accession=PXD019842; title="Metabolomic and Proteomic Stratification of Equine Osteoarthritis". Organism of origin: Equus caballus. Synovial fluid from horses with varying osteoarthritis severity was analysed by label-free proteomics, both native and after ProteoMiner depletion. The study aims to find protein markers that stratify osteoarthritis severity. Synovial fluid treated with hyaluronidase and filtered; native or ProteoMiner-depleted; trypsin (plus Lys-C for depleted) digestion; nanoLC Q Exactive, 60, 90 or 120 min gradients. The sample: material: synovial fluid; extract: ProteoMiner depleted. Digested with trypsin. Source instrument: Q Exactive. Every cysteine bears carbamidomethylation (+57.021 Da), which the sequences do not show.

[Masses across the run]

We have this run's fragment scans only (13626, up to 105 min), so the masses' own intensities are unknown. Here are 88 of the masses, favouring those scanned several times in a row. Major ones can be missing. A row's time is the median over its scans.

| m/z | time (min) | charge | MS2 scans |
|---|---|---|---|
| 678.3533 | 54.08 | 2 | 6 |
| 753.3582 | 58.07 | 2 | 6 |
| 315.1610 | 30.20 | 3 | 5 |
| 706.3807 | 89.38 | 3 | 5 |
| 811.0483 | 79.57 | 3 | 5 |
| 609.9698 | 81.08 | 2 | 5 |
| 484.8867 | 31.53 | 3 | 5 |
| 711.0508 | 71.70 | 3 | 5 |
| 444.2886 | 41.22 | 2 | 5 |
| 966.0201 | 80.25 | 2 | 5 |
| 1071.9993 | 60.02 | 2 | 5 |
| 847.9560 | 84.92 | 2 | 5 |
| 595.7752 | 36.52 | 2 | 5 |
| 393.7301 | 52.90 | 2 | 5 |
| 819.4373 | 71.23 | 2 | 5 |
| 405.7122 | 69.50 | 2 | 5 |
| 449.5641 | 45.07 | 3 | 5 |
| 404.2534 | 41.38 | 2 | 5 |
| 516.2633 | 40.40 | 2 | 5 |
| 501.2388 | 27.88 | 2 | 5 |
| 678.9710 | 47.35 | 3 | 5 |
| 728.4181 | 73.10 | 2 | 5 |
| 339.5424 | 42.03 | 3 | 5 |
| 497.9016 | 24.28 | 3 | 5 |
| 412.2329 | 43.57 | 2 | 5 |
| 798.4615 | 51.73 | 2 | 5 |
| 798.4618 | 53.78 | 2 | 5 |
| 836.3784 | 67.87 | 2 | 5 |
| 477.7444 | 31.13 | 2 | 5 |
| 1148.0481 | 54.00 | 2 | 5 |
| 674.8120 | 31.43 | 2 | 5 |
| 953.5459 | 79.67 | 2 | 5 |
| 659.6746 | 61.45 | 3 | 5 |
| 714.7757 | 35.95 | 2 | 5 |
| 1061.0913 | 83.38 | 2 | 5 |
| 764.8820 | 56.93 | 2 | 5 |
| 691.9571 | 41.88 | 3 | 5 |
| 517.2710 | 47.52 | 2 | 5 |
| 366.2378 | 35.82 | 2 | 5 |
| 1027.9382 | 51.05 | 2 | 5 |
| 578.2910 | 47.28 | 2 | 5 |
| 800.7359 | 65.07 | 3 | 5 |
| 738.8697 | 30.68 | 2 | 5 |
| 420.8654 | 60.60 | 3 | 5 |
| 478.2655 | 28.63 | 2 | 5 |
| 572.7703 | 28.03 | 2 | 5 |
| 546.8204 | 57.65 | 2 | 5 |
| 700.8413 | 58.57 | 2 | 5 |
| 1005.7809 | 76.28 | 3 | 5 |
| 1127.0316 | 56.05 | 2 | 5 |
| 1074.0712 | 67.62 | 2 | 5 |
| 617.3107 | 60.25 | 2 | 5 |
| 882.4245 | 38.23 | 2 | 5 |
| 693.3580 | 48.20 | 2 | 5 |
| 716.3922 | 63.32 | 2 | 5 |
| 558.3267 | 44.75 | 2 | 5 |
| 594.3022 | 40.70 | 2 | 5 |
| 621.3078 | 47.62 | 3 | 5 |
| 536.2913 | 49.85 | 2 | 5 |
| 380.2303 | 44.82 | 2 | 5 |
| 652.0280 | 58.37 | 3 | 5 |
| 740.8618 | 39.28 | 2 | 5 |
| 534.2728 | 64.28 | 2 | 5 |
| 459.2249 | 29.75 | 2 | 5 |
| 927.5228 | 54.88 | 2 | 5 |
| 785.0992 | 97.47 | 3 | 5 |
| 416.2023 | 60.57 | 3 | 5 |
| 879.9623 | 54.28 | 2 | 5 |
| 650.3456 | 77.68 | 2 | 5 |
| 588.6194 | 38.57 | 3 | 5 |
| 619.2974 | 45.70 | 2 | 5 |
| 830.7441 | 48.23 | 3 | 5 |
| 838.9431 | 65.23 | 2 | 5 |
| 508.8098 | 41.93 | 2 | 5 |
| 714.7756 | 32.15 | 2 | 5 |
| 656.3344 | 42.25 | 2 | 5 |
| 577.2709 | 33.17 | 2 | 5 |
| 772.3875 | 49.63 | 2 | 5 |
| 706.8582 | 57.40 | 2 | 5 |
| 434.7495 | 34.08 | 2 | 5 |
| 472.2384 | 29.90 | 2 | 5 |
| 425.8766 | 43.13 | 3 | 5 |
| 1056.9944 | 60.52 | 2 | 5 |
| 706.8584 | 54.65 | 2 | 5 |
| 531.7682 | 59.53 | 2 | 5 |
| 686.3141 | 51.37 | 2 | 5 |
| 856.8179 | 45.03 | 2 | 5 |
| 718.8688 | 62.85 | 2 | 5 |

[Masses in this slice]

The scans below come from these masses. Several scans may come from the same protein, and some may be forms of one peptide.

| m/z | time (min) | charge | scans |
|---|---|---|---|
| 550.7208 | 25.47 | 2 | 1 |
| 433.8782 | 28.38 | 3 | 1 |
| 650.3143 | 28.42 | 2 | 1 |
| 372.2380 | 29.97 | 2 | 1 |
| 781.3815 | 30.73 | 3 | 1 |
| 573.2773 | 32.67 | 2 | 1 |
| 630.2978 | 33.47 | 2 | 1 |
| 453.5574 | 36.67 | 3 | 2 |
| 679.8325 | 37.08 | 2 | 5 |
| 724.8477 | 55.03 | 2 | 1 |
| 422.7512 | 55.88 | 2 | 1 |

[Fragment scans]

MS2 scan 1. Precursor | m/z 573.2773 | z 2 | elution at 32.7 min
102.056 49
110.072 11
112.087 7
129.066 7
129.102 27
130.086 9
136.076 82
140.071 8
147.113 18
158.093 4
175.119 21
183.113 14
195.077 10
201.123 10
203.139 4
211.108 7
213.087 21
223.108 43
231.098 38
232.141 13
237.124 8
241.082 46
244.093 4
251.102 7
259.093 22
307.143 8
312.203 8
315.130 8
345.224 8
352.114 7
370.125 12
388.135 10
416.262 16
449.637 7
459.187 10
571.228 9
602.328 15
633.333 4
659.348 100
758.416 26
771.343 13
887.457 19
Candidates, best first: {"EEEVGGEALGR": "99%"}
Source protein: Hemoglobin subunit beta (HBB, P02062) (or a close relative)
Peak identities:
102.056 49 a1
110.072 11 ?
112.087 7 Imm-R-NH3
129.066 7 ?
129.102 27 ?
130.086 9 ?
136.076 82 ?
140.071 8 ?
147.113 18 ?
158.093 4 y1-NH3
175.119 21 y1
183.113 14 ?
195.077 10 ?
201.123 10 ?
203.139 4 ?
211.108 7 ?
213.087 21 ?
223.108 43 ?
231.098 38 a2
232.141 13 y2
237.124 8 ?
241.082 46 b2-H2O
244.093 4 int. GGE
251.102 7 ?
259.093 22 b2
307.143 8 ?
312.203 8 ?
315.130 8 int. GGEA
345.224 8 y3
352.114 7 ?
370.125 12 b3-H2O
388.135 10 b3
416.262 16 y4
449.637 7 ?
459.187 10 ?
571.228 9 ?
602.328 15 y6
633.333 4 ?
659.348 100 y7
758.416 26 y8
771.343 13 ?
887.457 19 y9

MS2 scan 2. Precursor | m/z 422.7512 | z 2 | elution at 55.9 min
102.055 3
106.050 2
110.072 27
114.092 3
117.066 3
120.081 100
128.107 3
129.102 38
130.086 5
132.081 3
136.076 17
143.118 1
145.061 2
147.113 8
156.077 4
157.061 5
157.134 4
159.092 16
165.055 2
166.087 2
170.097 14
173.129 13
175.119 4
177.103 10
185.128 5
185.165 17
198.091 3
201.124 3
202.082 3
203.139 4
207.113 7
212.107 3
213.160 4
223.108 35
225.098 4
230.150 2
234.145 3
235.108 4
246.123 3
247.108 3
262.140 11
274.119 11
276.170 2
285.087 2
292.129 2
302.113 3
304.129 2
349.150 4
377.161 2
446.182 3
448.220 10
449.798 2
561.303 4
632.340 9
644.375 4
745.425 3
Candidates, best first: {"VLALWDK": "95%"}
Source protein: Hemoglobin subunit beta (HBB, P02062) (or a close relative)
Peak identities:
102.055 3 ?
106.050 2 ?
110.072 27 ?
114.092 3 ?
117.066 3 ?
120.081 100 ?
128.107 3 ?
129.102 38 y1-H2O
130.086 5 y1-NH3
132.081 3 ?
136.076 17 ?
143.118 1 ?
145.061 2 ?
147.113 8 y1
156.077 4 ?
157.061 5 ?
157.134 4 ?
159.092 16 Imm-W
165.055 2 ?
166.087 2 ?
170.097 14 ?
173.129 13 ?
175.119 4 ?
177.103 10 ?
185.128 5 ?
185.165 17 a2
198.091 3 ?
201.124 3 ?
202.082 3 ?
203.139 4 ?
207.113 7 ?
212.107 3 ?
213.160 4 b2
223.108 35 ?
225.098 4 ?
230.150 2 ?
234.145 3 ?
235.108 4 ?
246.123 3 ?
247.108 3 ?
262.140 11 y2
274.119 11 ?
276.170 2 ?
285.087 2 ?
292.129 2 ?
302.113 3 ?
304.129 2 ?
349.150 4 ?
377.161 2 ?
446.182 3 ?
448.220 10 y3
449.798 2 ?
561.303 4 y4
632.340 9 y5
644.375 4 ?
745.425 3 y6

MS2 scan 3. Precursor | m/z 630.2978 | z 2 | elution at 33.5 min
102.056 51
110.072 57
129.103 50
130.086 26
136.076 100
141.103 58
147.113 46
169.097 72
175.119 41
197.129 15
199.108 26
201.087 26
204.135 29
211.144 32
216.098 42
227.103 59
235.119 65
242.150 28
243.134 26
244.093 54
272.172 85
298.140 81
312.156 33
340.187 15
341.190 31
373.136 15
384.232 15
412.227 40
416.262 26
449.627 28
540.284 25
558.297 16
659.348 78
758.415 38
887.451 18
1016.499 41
Compared with scan 1, the neutral mass is about 114.04 Da heavier. The peaks in common include that scan's y1, y4, y7, y8 and y9. Shifted by that mass: scan 1's b2 to 373.136 (b3 here).
Candidates, best first: {"NEEEVGGEALGR": "99%"}
Source protein: Hemoglobin subunit beta (HBB, P02062) (or a close relative)
Peak identities:
102.056 51 Imm-E
110.072 57 ?
129.103 50 ?
130.086 26 ?
136.076 100 ?
141.103 58 ?
147.113 46 ?
169.097 72 ?
175.119 41 y1
197.129 15 ?
199.108 26 ?
201.087 26 ?
204.135 29 ?
211.144 32 ?
216.098 42 a2
227.103 59 ?
235.119 65 ?
242.150 28 int. ALG
243.134 26 ?
244.093 54 b2
272.172 85 ?
298.140 81 ?
312.156 33 ?
340.187 15 ?
341.190 31 ?
373.136 15 b3
384.232 15 ?
412.227 40 ?
416.262 26 y4
449.627 28 ?
540.284 25 ?
558.297 16 ?
659.348 78 y7
758.415 38 y8
887.451 18 y9
1016.499 41 y10

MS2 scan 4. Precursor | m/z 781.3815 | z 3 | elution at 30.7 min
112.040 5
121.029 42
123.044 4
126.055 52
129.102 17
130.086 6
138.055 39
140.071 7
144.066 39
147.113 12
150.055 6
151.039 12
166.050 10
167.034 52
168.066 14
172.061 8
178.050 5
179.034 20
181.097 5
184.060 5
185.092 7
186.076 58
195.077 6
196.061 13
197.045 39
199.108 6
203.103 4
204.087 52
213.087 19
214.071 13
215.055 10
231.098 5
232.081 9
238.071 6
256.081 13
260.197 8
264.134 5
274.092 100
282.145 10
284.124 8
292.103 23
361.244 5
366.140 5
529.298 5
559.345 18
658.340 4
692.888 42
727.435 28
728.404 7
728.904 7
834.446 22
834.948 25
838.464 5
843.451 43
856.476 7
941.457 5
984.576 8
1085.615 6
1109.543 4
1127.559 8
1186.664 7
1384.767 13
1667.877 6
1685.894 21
Candidates, best first: {"ETAPTTTKEPAPTTLK + O-linked sugar of composition HexNAc1Hex1NeuAc1 (+656.228 Da) (site open)": "90%"}
Source protein: Uncharacterized protein (A0A9L0SX36)
Peak identities:
112.040 5 ?
121.029 42 ?
123.044 4 ?
126.055 52 ?
129.102 17 y1-H2O
130.086 6 y1-NH3
138.055 39 HexNAc fragment oxonium
140.071 7 ?
144.066 39 HexNAc fragment oxonium
147.113 12 y1
150.055 6 ?
151.039 12 ?
166.050 10 ?
167.034 52 ?
168.066 14 HexNAc-2H2O oxonium
172.061 8 ?
178.050 5 ?
179.034 20 ?
181.097 5 int. PT-H2O
184.060 5 ?
185.092 7 ?
186.076 58 HexNAc-H2O oxonium
195.077 6 ?
196.061 13 ?
197.045 39 ?
199.108 6 int. PT
203.103 4 a2
204.087 52 HexNAc oxonium
213.087 19 b2-H2O
214.071 13 ?
215.055 10 ?
231.098 5 b2
232.081 9 ?
238.071 6 ?
256.081 13 ?
260.197 8 y2
264.134 5 ?
274.092 100 NeuAc-H2O oxonium
282.145 10 ?
284.124 8 b3-H2O
292.103 23 NeuAc oxonium
361.244 5 y3
366.140 5 HexHexNAc oxonium
529.298 5 int. PTTTK
559.345 18 y5
658.340 4 int. PTTTKE
692.888 42 y13++
727.435 28 y7
728.404 7 y14++
728.904 7 y14++ isotope
834.446 22 ?
834.948 25 ?
838.464 5 y8-H2O
843.451 43 Y0++
856.476 7 y8
941.457 5 b9-H2O
984.576 8 y9
1085.615 6 y10
1109.543 4 b11-H2O
1127.559 8 b11
1186.664 7 y11
1384.767 13 y13
1667.877 6 ?
1685.894 21 Y0

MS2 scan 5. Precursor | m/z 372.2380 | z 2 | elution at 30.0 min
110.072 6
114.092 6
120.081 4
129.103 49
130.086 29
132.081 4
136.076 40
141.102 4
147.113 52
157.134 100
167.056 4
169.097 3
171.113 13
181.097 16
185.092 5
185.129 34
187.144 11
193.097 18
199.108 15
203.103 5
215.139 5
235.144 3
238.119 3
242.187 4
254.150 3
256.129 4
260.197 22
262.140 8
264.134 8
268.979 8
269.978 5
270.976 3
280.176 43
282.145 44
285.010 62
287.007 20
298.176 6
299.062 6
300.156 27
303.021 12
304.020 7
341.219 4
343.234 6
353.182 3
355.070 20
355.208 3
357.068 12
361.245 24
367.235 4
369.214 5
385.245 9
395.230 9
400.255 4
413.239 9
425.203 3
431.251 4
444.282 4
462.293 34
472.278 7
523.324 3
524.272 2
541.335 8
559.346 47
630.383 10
Candidates, best first: {"LAPTTLK": "99%"}
Source protein: Uncharacterized protein (A0A9L0SX36)
Peak identities:
110.072 6 ?
114.092 6 ?
120.081 4 ?
129.103 49 y1-H2O
130.086 29 y1-NH3
132.081 4 ?
136.076 40 ?
141.102 4 int. AP-CO
147.113 52 y1
157.134 100 a2
167.056 4 ?
169.097 3 int. AP
171.113 13 int. PT-CO
181.097 16 int. PT-H2O
185.092 5 int. TT-H2O
185.129 34 b2
187.144 11 int. TL-CO
193.097 18 ?
199.108 15 int. PT
203.103 5 int. TT
215.139 5 int. TL
235.144 3 ?
238.119 3 ?
242.187 4 y2-H2O
254.150 3 ?
256.129 4 ?
260.197 22 y2
262.140 8 ?
264.134 8 ?
268.979 8 ?
269.978 5 ?
270.976 3 ?
280.176 43 y5++
282.145 44 int. PTT-H2O
285.010 62 ?
287.007 20 ?
298.176 6 ?
299.062 6 ?
300.156 27 int. PTT
303.021 12 ?
304.020 7 ?
341.219 4 ?
343.234 6 y3-H2O
353.182 3 ?
355.070 20 ?
355.208 3 ?
357.068 12 ?
361.245 24 y3
367.235 4 ?
369.214 5 ?
385.245 9 ?
395.230 9 ?
400.255 4 ?
413.239 9 int. PTTL
425.203 3 ?
431.251 4 ?
444.282 4 y4-H2O
462.293 34 y4
472.278 7 ?
523.324 3 ?
524.272 2 ?
541.335 8 y5-H2O
559.346 47 y5
630.383 10 y6

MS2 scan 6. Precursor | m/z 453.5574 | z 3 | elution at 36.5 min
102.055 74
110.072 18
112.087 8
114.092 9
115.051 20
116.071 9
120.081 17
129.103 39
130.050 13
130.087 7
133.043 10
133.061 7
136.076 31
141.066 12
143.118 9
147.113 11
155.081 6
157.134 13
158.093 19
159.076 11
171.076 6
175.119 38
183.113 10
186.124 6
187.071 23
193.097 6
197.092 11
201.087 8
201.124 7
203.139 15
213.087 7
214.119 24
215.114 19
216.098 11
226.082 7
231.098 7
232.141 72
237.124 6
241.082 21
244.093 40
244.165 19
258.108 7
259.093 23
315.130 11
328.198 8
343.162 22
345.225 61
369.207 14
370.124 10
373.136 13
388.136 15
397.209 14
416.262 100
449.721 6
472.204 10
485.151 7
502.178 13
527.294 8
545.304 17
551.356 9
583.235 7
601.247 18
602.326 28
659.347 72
Relative to scan 3, this peptide measures about 99.07 Da heavier. Shared peaks include that scan's y1, y4 and y7. Shifted by that mass: that scan's b2 to 343.162 (b3 here), b3 to 472.204 (b4 here).
Candidates, best first: {"VNEEEVGGEALGR": "99%"}
Source protein: Hemoglobin subunit beta (HBB, P02062) (or a close relative)
Peak identities:
102.055 74 Imm-E
110.072 18 ?
112.087 8 Imm-R-NH3
114.092 9 ?
115.051 20 int. GG
116.071 9 ?
120.081 17 ?
129.103 39 ?
130.050 13 ?
130.087 7 ?
133.043 10 ?
133.061 7 ?
136.076 31 ?
141.066 12 ?
143.118 9 ?
147.113 11 ?
155.081 6 ?
157.134 13 ?
158.093 19 y1-NH3
159.076 11 int. GE-CO
171.076 6 ?
175.119 38 y1
183.113 10 ?
186.124 6 a2
187.071 23 int. GE
193.097 6 ?
197.092 11 b2-NH3
201.087 8 int. EA
201.124 7 ?
203.139 15 ?
213.087 7 ?
214.119 24 b2
215.114 19 y2-NH3
216.098 11 int. NE-CO
226.082 7 int. NE-H2O
231.098 7 int. EE-CO
232.141 72 y2
237.124 6 ?
241.082 21 int. EE-H2O
244.093 40 int. NE
244.165 19 ?
258.108 7 int. GEA
259.093 23 int. EE
315.130 11 int. GGEA
328.198 8 y3-NH3
343.162 22 b3
345.225 61 y3
369.207 14 ?
370.124 10 int. EEE-H2O
373.136 13 int. NEE
388.136 15 int. EEE
397.209 14 ?
416.262 100 y4
449.721 6 ?
472.204 10 b4
485.151 7 ?
502.178 13 int. NEEE
527.294 8 y5-H2O
545.304 17 y5
551.356 9 ?
583.235 7 b5-H2O
601.247 18 b5
602.326 28 y6
659.347 72 y7

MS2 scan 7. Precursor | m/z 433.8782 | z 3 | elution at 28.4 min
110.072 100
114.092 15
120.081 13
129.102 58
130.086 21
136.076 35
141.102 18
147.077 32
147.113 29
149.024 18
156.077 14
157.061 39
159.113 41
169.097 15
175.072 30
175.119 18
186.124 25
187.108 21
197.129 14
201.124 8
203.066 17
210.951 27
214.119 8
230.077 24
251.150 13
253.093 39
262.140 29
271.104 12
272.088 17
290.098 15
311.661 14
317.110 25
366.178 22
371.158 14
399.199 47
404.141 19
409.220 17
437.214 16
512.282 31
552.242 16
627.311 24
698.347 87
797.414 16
Candidates, best first: {"VSSDNVADLHDK": "99%"}
Source protein: Proteasome subunit beta (PSMB5, A0A5F5Q1R3)
Peak identities:
110.072 100 Imm-H
114.092 15 ?
120.081 13 ?
129.102 58 y1-H2O
130.086 21 y1-NH3
136.076 35 ?
141.102 18 ?
147.077 32 int. SS-CO
147.113 29 y1
149.024 18 ?
156.077 14 ?
157.061 39 int. SS-H2O
159.113 41 a2
169.097 15 b2-H2O
175.072 30 int. SS
175.119 18 ?
186.124 25 int. NV-CO
187.108 21 b2
197.129 14 ?
201.124 8 ?
203.066 17 int. SD
210.951 27 ?
214.119 8 int. NV
230.077 24 int. DN
251.150 13 int. LH
253.093 39 int. HD
262.140 29 y2
271.104 12 ?
272.088 17 int. SSD-H2O
290.098 15 int. SSD
311.661 14 ?
317.110 25 int. SDN
366.178 22 int. DLH
371.158 14 b4-H2O
399.199 47 y3
404.141 19 int. SSDN
409.220 17 ?
437.214 16 int. ADLH
512.282 31 y4
552.242 16 ?
627.311 24 y5
698.347 87 y6
797.414 16 y7

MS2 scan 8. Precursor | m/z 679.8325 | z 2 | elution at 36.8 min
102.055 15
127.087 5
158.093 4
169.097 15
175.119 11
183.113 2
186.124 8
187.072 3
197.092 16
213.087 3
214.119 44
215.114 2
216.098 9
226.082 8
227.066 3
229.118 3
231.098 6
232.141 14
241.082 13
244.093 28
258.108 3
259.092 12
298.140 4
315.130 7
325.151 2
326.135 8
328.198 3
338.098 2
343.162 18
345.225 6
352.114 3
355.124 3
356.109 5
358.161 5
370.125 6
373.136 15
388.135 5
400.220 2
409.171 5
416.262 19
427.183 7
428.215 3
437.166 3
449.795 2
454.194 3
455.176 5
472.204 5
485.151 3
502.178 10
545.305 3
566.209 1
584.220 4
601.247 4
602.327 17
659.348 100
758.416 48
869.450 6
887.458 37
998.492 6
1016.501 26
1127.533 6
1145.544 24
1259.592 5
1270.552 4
Same neutral mass as scan 6, at another charge and at about the same time. Recurring here: that scan's b5, y1, y2, y3, y4, y5, y6 and y7.
Candidates, best first: {"VNEEEVGGEALGR": "99%"}
Source protein: Hemoglobin subunit beta (HBB, P02062) (or a close relative)
Peak identities:
102.055 15 Imm-E
127.087 5 ?
158.093 4 y1-NH3
169.097 15 ?
175.119 11 y1
183.113 2 ?
186.124 8 a2
187.072 3 int. GE
197.092 16 b2-NH3
213.087 3 ?
214.119 44 b2
215.114 2 y2-NH3
216.098 9 int. NE-CO
226.082 8 int. NE-H2O
227.066 3 ?
229.118 3 int. EV
231.098 6 int. EE-CO
232.141 14 y2
241.082 13 int. EE-H2O
244.093 28 int. NE
258.108 3 int. GEA
259.092 12 int. EE
298.140 4 ?
315.130 7 int. GGEA
325.151 2 b3-H2O
326.135 8 b3-NH3
328.198 3 y3-NH3
338.098 2 ?
343.162 18 b3
345.225 6 y3
352.114 3 ?
355.124 3 int. NEE-H2O
356.109 5 ?
358.161 5 int. EEV
370.125 6 int. EEE-H2O
373.136 15 int. NEE
388.135 5 int. EEE
400.220 2 ?
409.171 5 ?
416.262 19 y4
427.183 7 ?
428.215 3 ?
437.166 3 ?
449.795 2 ?
454.194 3 b4-H2O
455.176 5 b4-NH3
472.204 5 b4
485.151 3 ?
502.178 10 int. NEEE
545.305 3 y5
566.209 1 ?
584.220 4 b5-NH3
601.247 4 b5
602.327 17 y6
659.348 100 y7
758.416 48 y8
869.450 6 y9-H2O
887.458 37 y9
998.492 6 y10-H2O
1016.501 26 y10
1127.533 6 b11
1145.544 24 y11
1259.592 5 y12
1270.552 4 ?

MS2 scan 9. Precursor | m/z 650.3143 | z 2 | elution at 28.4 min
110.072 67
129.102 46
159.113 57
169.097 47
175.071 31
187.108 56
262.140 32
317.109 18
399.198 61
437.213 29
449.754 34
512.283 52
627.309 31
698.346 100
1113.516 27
The same neutral mass as scan 7, at another charge and at about the same time. The peaks in common include scan 7's b2, y2, y3, y4, y5 and y6.
Candidates, best first: {"VSSDNVADLHDK": "99%"}
Source protein: Proteasome subunit beta (PSMB5, A0A5F5Q1R3)
Peak identities:
110.072 67 Imm-H
129.102 46 y1-H2O
159.113 57 a2
169.097 47 b2-H2O
175.071 31 int. SS
187.108 56 b2
262.140 32 y2
317.109 18 int. SDN
399.198 61 y3
437.213 29 int. ADLH
449.754 34 ?
512.283 52 y4
627.309 31 y5
698.346 100 y6
1113.516 27 y10

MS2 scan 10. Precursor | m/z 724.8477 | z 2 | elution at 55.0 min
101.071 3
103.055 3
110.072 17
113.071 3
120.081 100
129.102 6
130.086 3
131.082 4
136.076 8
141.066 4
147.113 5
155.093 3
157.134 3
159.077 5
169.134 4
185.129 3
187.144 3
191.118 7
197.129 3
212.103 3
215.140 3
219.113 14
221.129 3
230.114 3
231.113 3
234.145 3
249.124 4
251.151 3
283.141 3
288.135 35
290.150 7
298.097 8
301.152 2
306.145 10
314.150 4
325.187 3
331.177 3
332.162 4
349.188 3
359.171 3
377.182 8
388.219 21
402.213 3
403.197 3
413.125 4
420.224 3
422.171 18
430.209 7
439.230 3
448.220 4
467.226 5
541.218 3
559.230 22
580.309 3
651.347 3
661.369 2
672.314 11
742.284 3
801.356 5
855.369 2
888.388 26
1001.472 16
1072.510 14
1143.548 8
Candidates, best first: {"GTFAALSELHCDK": "99%"}
Source protein: Hemoglobin subunit beta (HBB, P02062) (or a close relative)
Peak identities:
101.071 3 ?
103.055 3 ?
110.072 17 Imm-H
113.071 3 ?
120.081 100 Imm-F
129.102 6 y1-H2O
130.086 3 y1-NH3
131.082 4 a2
136.076 8 ?
141.066 4 b2-H2O
147.113 5 y1
155.093 3 ?
157.134 3 int. AL-CO
159.077 5 b2
169.134 4 ?
185.129 3 int. AL
187.144 3 ?
191.118 7 int. FA-CO
197.129 3 ?
212.103 3 ?
215.140 3 ?
219.113 14 int. FA
221.129 3 int. TF-CO
230.114 3 ?
231.113 3 int. TF-H2O
234.145 3 ?
249.124 4 int. TF
251.151 3 int. LH
283.141 3 ?
288.135 35 b3-H2O
290.150 7 int. FAA
298.097 8 int. HC
301.152 2 ?
306.145 10 b3
314.150 4 ?
325.187 3 ?
331.177 3 ?
332.162 4 ?
349.188 3 a4
359.171 3 b4-H2O
377.182 8 b4
388.219 21 ?
402.213 3 ?
403.197 3 ?
413.125 4 int. HCD
420.224 3 a5
422.171 18 y3
430.209 7 b5-H2O
439.230 3 ?
448.220 4 b5
467.226 5 int. SELH
541.218 3 y4-H2O
559.230 22 y4
580.309 3 ?
651.347 3 ?
661.369 2 ?
672.314 11 y5
742.284 3 ?
801.356 5 y6
855.369 2 ?
888.388 26 y7
1001.472 16 y8
1072.510 14 y9
1143.548 8 y10

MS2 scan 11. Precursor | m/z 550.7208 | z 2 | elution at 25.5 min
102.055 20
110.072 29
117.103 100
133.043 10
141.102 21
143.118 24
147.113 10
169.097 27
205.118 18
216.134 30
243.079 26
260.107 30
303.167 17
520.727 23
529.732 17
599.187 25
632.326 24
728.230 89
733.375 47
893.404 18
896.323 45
Candidates, best first: {"HGEDCEPAVS": "80%"}
Source protein: Histidine-rich glycoprotein (hrg, A0A915VF08), if the peptide is right
Peak identities:
102.055 20 Imm-E
110.072 29 Imm-H
117.103 100 ?
133.043 10 Imm-C(cam)
141.102 21 ?
143.118 24 ?
147.113 10 ?
169.097 27 ?
205.118 18 y2
216.134 30 ?
243.079 26 ?
260.107 30 ?
303.167 17 ?
520.727 23 ?
529.732 17 ?
599.187 25 b5
632.326 24 ?
728.230 89 b6
733.375 47 ?
893.404 18 ?
896.323 45 b8

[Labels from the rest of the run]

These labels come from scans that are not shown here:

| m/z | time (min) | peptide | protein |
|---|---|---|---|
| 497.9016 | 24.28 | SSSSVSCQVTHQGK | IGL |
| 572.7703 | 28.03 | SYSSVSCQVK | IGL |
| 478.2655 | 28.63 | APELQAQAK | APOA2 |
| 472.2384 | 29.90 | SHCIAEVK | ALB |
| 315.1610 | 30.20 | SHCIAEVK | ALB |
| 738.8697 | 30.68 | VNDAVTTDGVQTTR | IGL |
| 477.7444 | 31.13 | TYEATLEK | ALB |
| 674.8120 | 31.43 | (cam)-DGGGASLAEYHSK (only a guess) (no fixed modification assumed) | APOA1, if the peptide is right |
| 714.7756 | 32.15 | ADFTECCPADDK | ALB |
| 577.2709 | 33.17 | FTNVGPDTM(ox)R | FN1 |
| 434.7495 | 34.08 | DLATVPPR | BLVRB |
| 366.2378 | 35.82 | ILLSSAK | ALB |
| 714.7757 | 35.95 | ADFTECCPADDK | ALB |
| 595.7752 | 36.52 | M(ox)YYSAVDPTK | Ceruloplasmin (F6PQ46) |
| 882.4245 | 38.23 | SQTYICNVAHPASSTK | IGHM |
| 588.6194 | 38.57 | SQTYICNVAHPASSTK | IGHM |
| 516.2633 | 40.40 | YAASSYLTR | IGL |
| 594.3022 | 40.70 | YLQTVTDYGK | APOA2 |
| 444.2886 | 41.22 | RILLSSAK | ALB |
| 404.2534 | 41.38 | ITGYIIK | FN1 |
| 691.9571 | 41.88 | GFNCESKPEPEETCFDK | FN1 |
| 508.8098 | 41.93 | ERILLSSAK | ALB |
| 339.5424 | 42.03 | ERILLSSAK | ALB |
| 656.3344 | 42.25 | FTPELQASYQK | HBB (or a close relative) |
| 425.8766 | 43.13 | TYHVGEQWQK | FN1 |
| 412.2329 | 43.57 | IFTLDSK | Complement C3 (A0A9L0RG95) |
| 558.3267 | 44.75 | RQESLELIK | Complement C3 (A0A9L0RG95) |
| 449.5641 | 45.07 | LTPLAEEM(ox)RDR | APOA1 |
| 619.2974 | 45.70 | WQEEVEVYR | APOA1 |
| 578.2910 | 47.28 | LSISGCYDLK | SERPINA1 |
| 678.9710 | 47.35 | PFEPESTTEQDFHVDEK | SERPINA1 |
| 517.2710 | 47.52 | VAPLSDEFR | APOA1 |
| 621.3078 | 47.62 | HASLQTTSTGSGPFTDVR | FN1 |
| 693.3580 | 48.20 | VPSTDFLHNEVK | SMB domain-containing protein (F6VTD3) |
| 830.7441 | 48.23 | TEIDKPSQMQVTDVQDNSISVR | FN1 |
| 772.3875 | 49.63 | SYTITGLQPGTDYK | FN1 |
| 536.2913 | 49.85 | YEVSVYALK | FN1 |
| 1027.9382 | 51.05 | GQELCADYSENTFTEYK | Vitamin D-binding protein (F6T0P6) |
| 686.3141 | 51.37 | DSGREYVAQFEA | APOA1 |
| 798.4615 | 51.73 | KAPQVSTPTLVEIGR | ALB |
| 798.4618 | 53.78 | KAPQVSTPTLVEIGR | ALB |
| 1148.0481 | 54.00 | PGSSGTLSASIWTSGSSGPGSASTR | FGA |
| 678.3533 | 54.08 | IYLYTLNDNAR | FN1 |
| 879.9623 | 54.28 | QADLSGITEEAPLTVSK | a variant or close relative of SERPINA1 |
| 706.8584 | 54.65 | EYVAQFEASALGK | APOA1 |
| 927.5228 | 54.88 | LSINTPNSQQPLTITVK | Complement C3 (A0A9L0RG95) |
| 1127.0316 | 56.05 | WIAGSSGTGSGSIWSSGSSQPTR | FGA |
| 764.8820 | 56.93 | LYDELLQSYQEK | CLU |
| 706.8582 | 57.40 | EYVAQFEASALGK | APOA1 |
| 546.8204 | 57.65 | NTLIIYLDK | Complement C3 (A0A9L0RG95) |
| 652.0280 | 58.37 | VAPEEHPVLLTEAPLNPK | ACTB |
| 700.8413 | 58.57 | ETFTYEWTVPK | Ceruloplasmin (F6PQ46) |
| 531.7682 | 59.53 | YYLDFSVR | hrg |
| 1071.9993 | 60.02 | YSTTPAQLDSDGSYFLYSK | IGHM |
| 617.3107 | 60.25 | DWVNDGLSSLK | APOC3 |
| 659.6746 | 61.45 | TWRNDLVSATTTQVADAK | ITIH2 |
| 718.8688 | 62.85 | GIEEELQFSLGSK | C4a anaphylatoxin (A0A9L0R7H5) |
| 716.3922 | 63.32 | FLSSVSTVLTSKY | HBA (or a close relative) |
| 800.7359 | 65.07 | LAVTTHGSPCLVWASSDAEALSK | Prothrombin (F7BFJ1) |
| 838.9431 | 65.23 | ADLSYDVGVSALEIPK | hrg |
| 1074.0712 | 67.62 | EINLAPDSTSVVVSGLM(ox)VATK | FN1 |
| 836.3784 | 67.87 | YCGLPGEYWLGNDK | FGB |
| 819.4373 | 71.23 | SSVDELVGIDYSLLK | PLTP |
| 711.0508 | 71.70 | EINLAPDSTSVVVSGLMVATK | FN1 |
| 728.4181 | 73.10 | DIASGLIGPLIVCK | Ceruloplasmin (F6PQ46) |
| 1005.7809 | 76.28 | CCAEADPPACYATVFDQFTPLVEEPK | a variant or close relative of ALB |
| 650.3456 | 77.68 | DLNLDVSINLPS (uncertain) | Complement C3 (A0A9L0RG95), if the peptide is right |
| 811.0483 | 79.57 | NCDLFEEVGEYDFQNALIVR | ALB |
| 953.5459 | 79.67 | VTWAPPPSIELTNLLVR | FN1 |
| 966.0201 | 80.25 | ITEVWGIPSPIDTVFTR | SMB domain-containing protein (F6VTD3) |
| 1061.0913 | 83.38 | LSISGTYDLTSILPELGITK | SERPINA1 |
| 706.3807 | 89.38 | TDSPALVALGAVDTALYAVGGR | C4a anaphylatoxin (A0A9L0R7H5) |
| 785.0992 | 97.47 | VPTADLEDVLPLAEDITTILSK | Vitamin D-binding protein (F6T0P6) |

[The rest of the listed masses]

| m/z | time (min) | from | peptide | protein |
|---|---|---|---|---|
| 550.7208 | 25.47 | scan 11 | HGEDCEPAVS (uncertain) | hrg, if the peptide is right |
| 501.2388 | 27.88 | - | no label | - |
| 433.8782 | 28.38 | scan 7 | VSSDNVADLHDK | PSMB5 |
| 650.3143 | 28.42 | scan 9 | VSSDNVADLHDK | PSMB5 |
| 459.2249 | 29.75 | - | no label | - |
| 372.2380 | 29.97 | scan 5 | LAPTTLK | Uncharacterized protein (A0A9L0SX36) |
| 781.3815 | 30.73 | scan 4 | ETAPTTTKEPAPTTLK with O-linked sugar of composition HexNAc1Hex1NeuAc1 (+656.228 Da) (unlocalised) | Uncharacterized protein (A0A9L0SX36) |
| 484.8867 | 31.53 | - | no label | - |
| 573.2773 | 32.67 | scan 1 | EEEVGGEALGR | HBB (or a close relative) |
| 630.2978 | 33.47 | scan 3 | NEEEVGGEALGR | HBB (or a close relative) |
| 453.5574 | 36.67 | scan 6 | VNEEEVGGEALGR | HBB (or a close relative) |
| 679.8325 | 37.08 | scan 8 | VNEEEVGGEALGR | HBB (or a close relative) |
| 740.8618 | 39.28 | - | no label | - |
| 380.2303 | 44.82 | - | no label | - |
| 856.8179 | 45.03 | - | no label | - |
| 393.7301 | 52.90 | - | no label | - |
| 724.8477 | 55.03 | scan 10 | GTFAALSELHCDK | HBB (or a close relative) |
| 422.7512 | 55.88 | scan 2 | VLALWDK | HBB (or a close relative) |
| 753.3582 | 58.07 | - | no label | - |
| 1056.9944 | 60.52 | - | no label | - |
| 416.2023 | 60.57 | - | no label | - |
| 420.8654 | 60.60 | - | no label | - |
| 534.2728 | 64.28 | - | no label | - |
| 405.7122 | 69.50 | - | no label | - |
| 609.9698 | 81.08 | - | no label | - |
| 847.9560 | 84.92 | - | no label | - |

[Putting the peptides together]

- Scans 1, 2, 3, 6, 8 and 10: 5 peptides of Hemoglobin subunit beta (HBB, P02062). These scans cover residues 11-30 and 83-95 of its 146 residues.
- Scans 4 and 5: 2 peptides of Uncharacterized protein (A0A9L0SX36). These scans cover residues 326-341 and 359-365 of its 813 residues.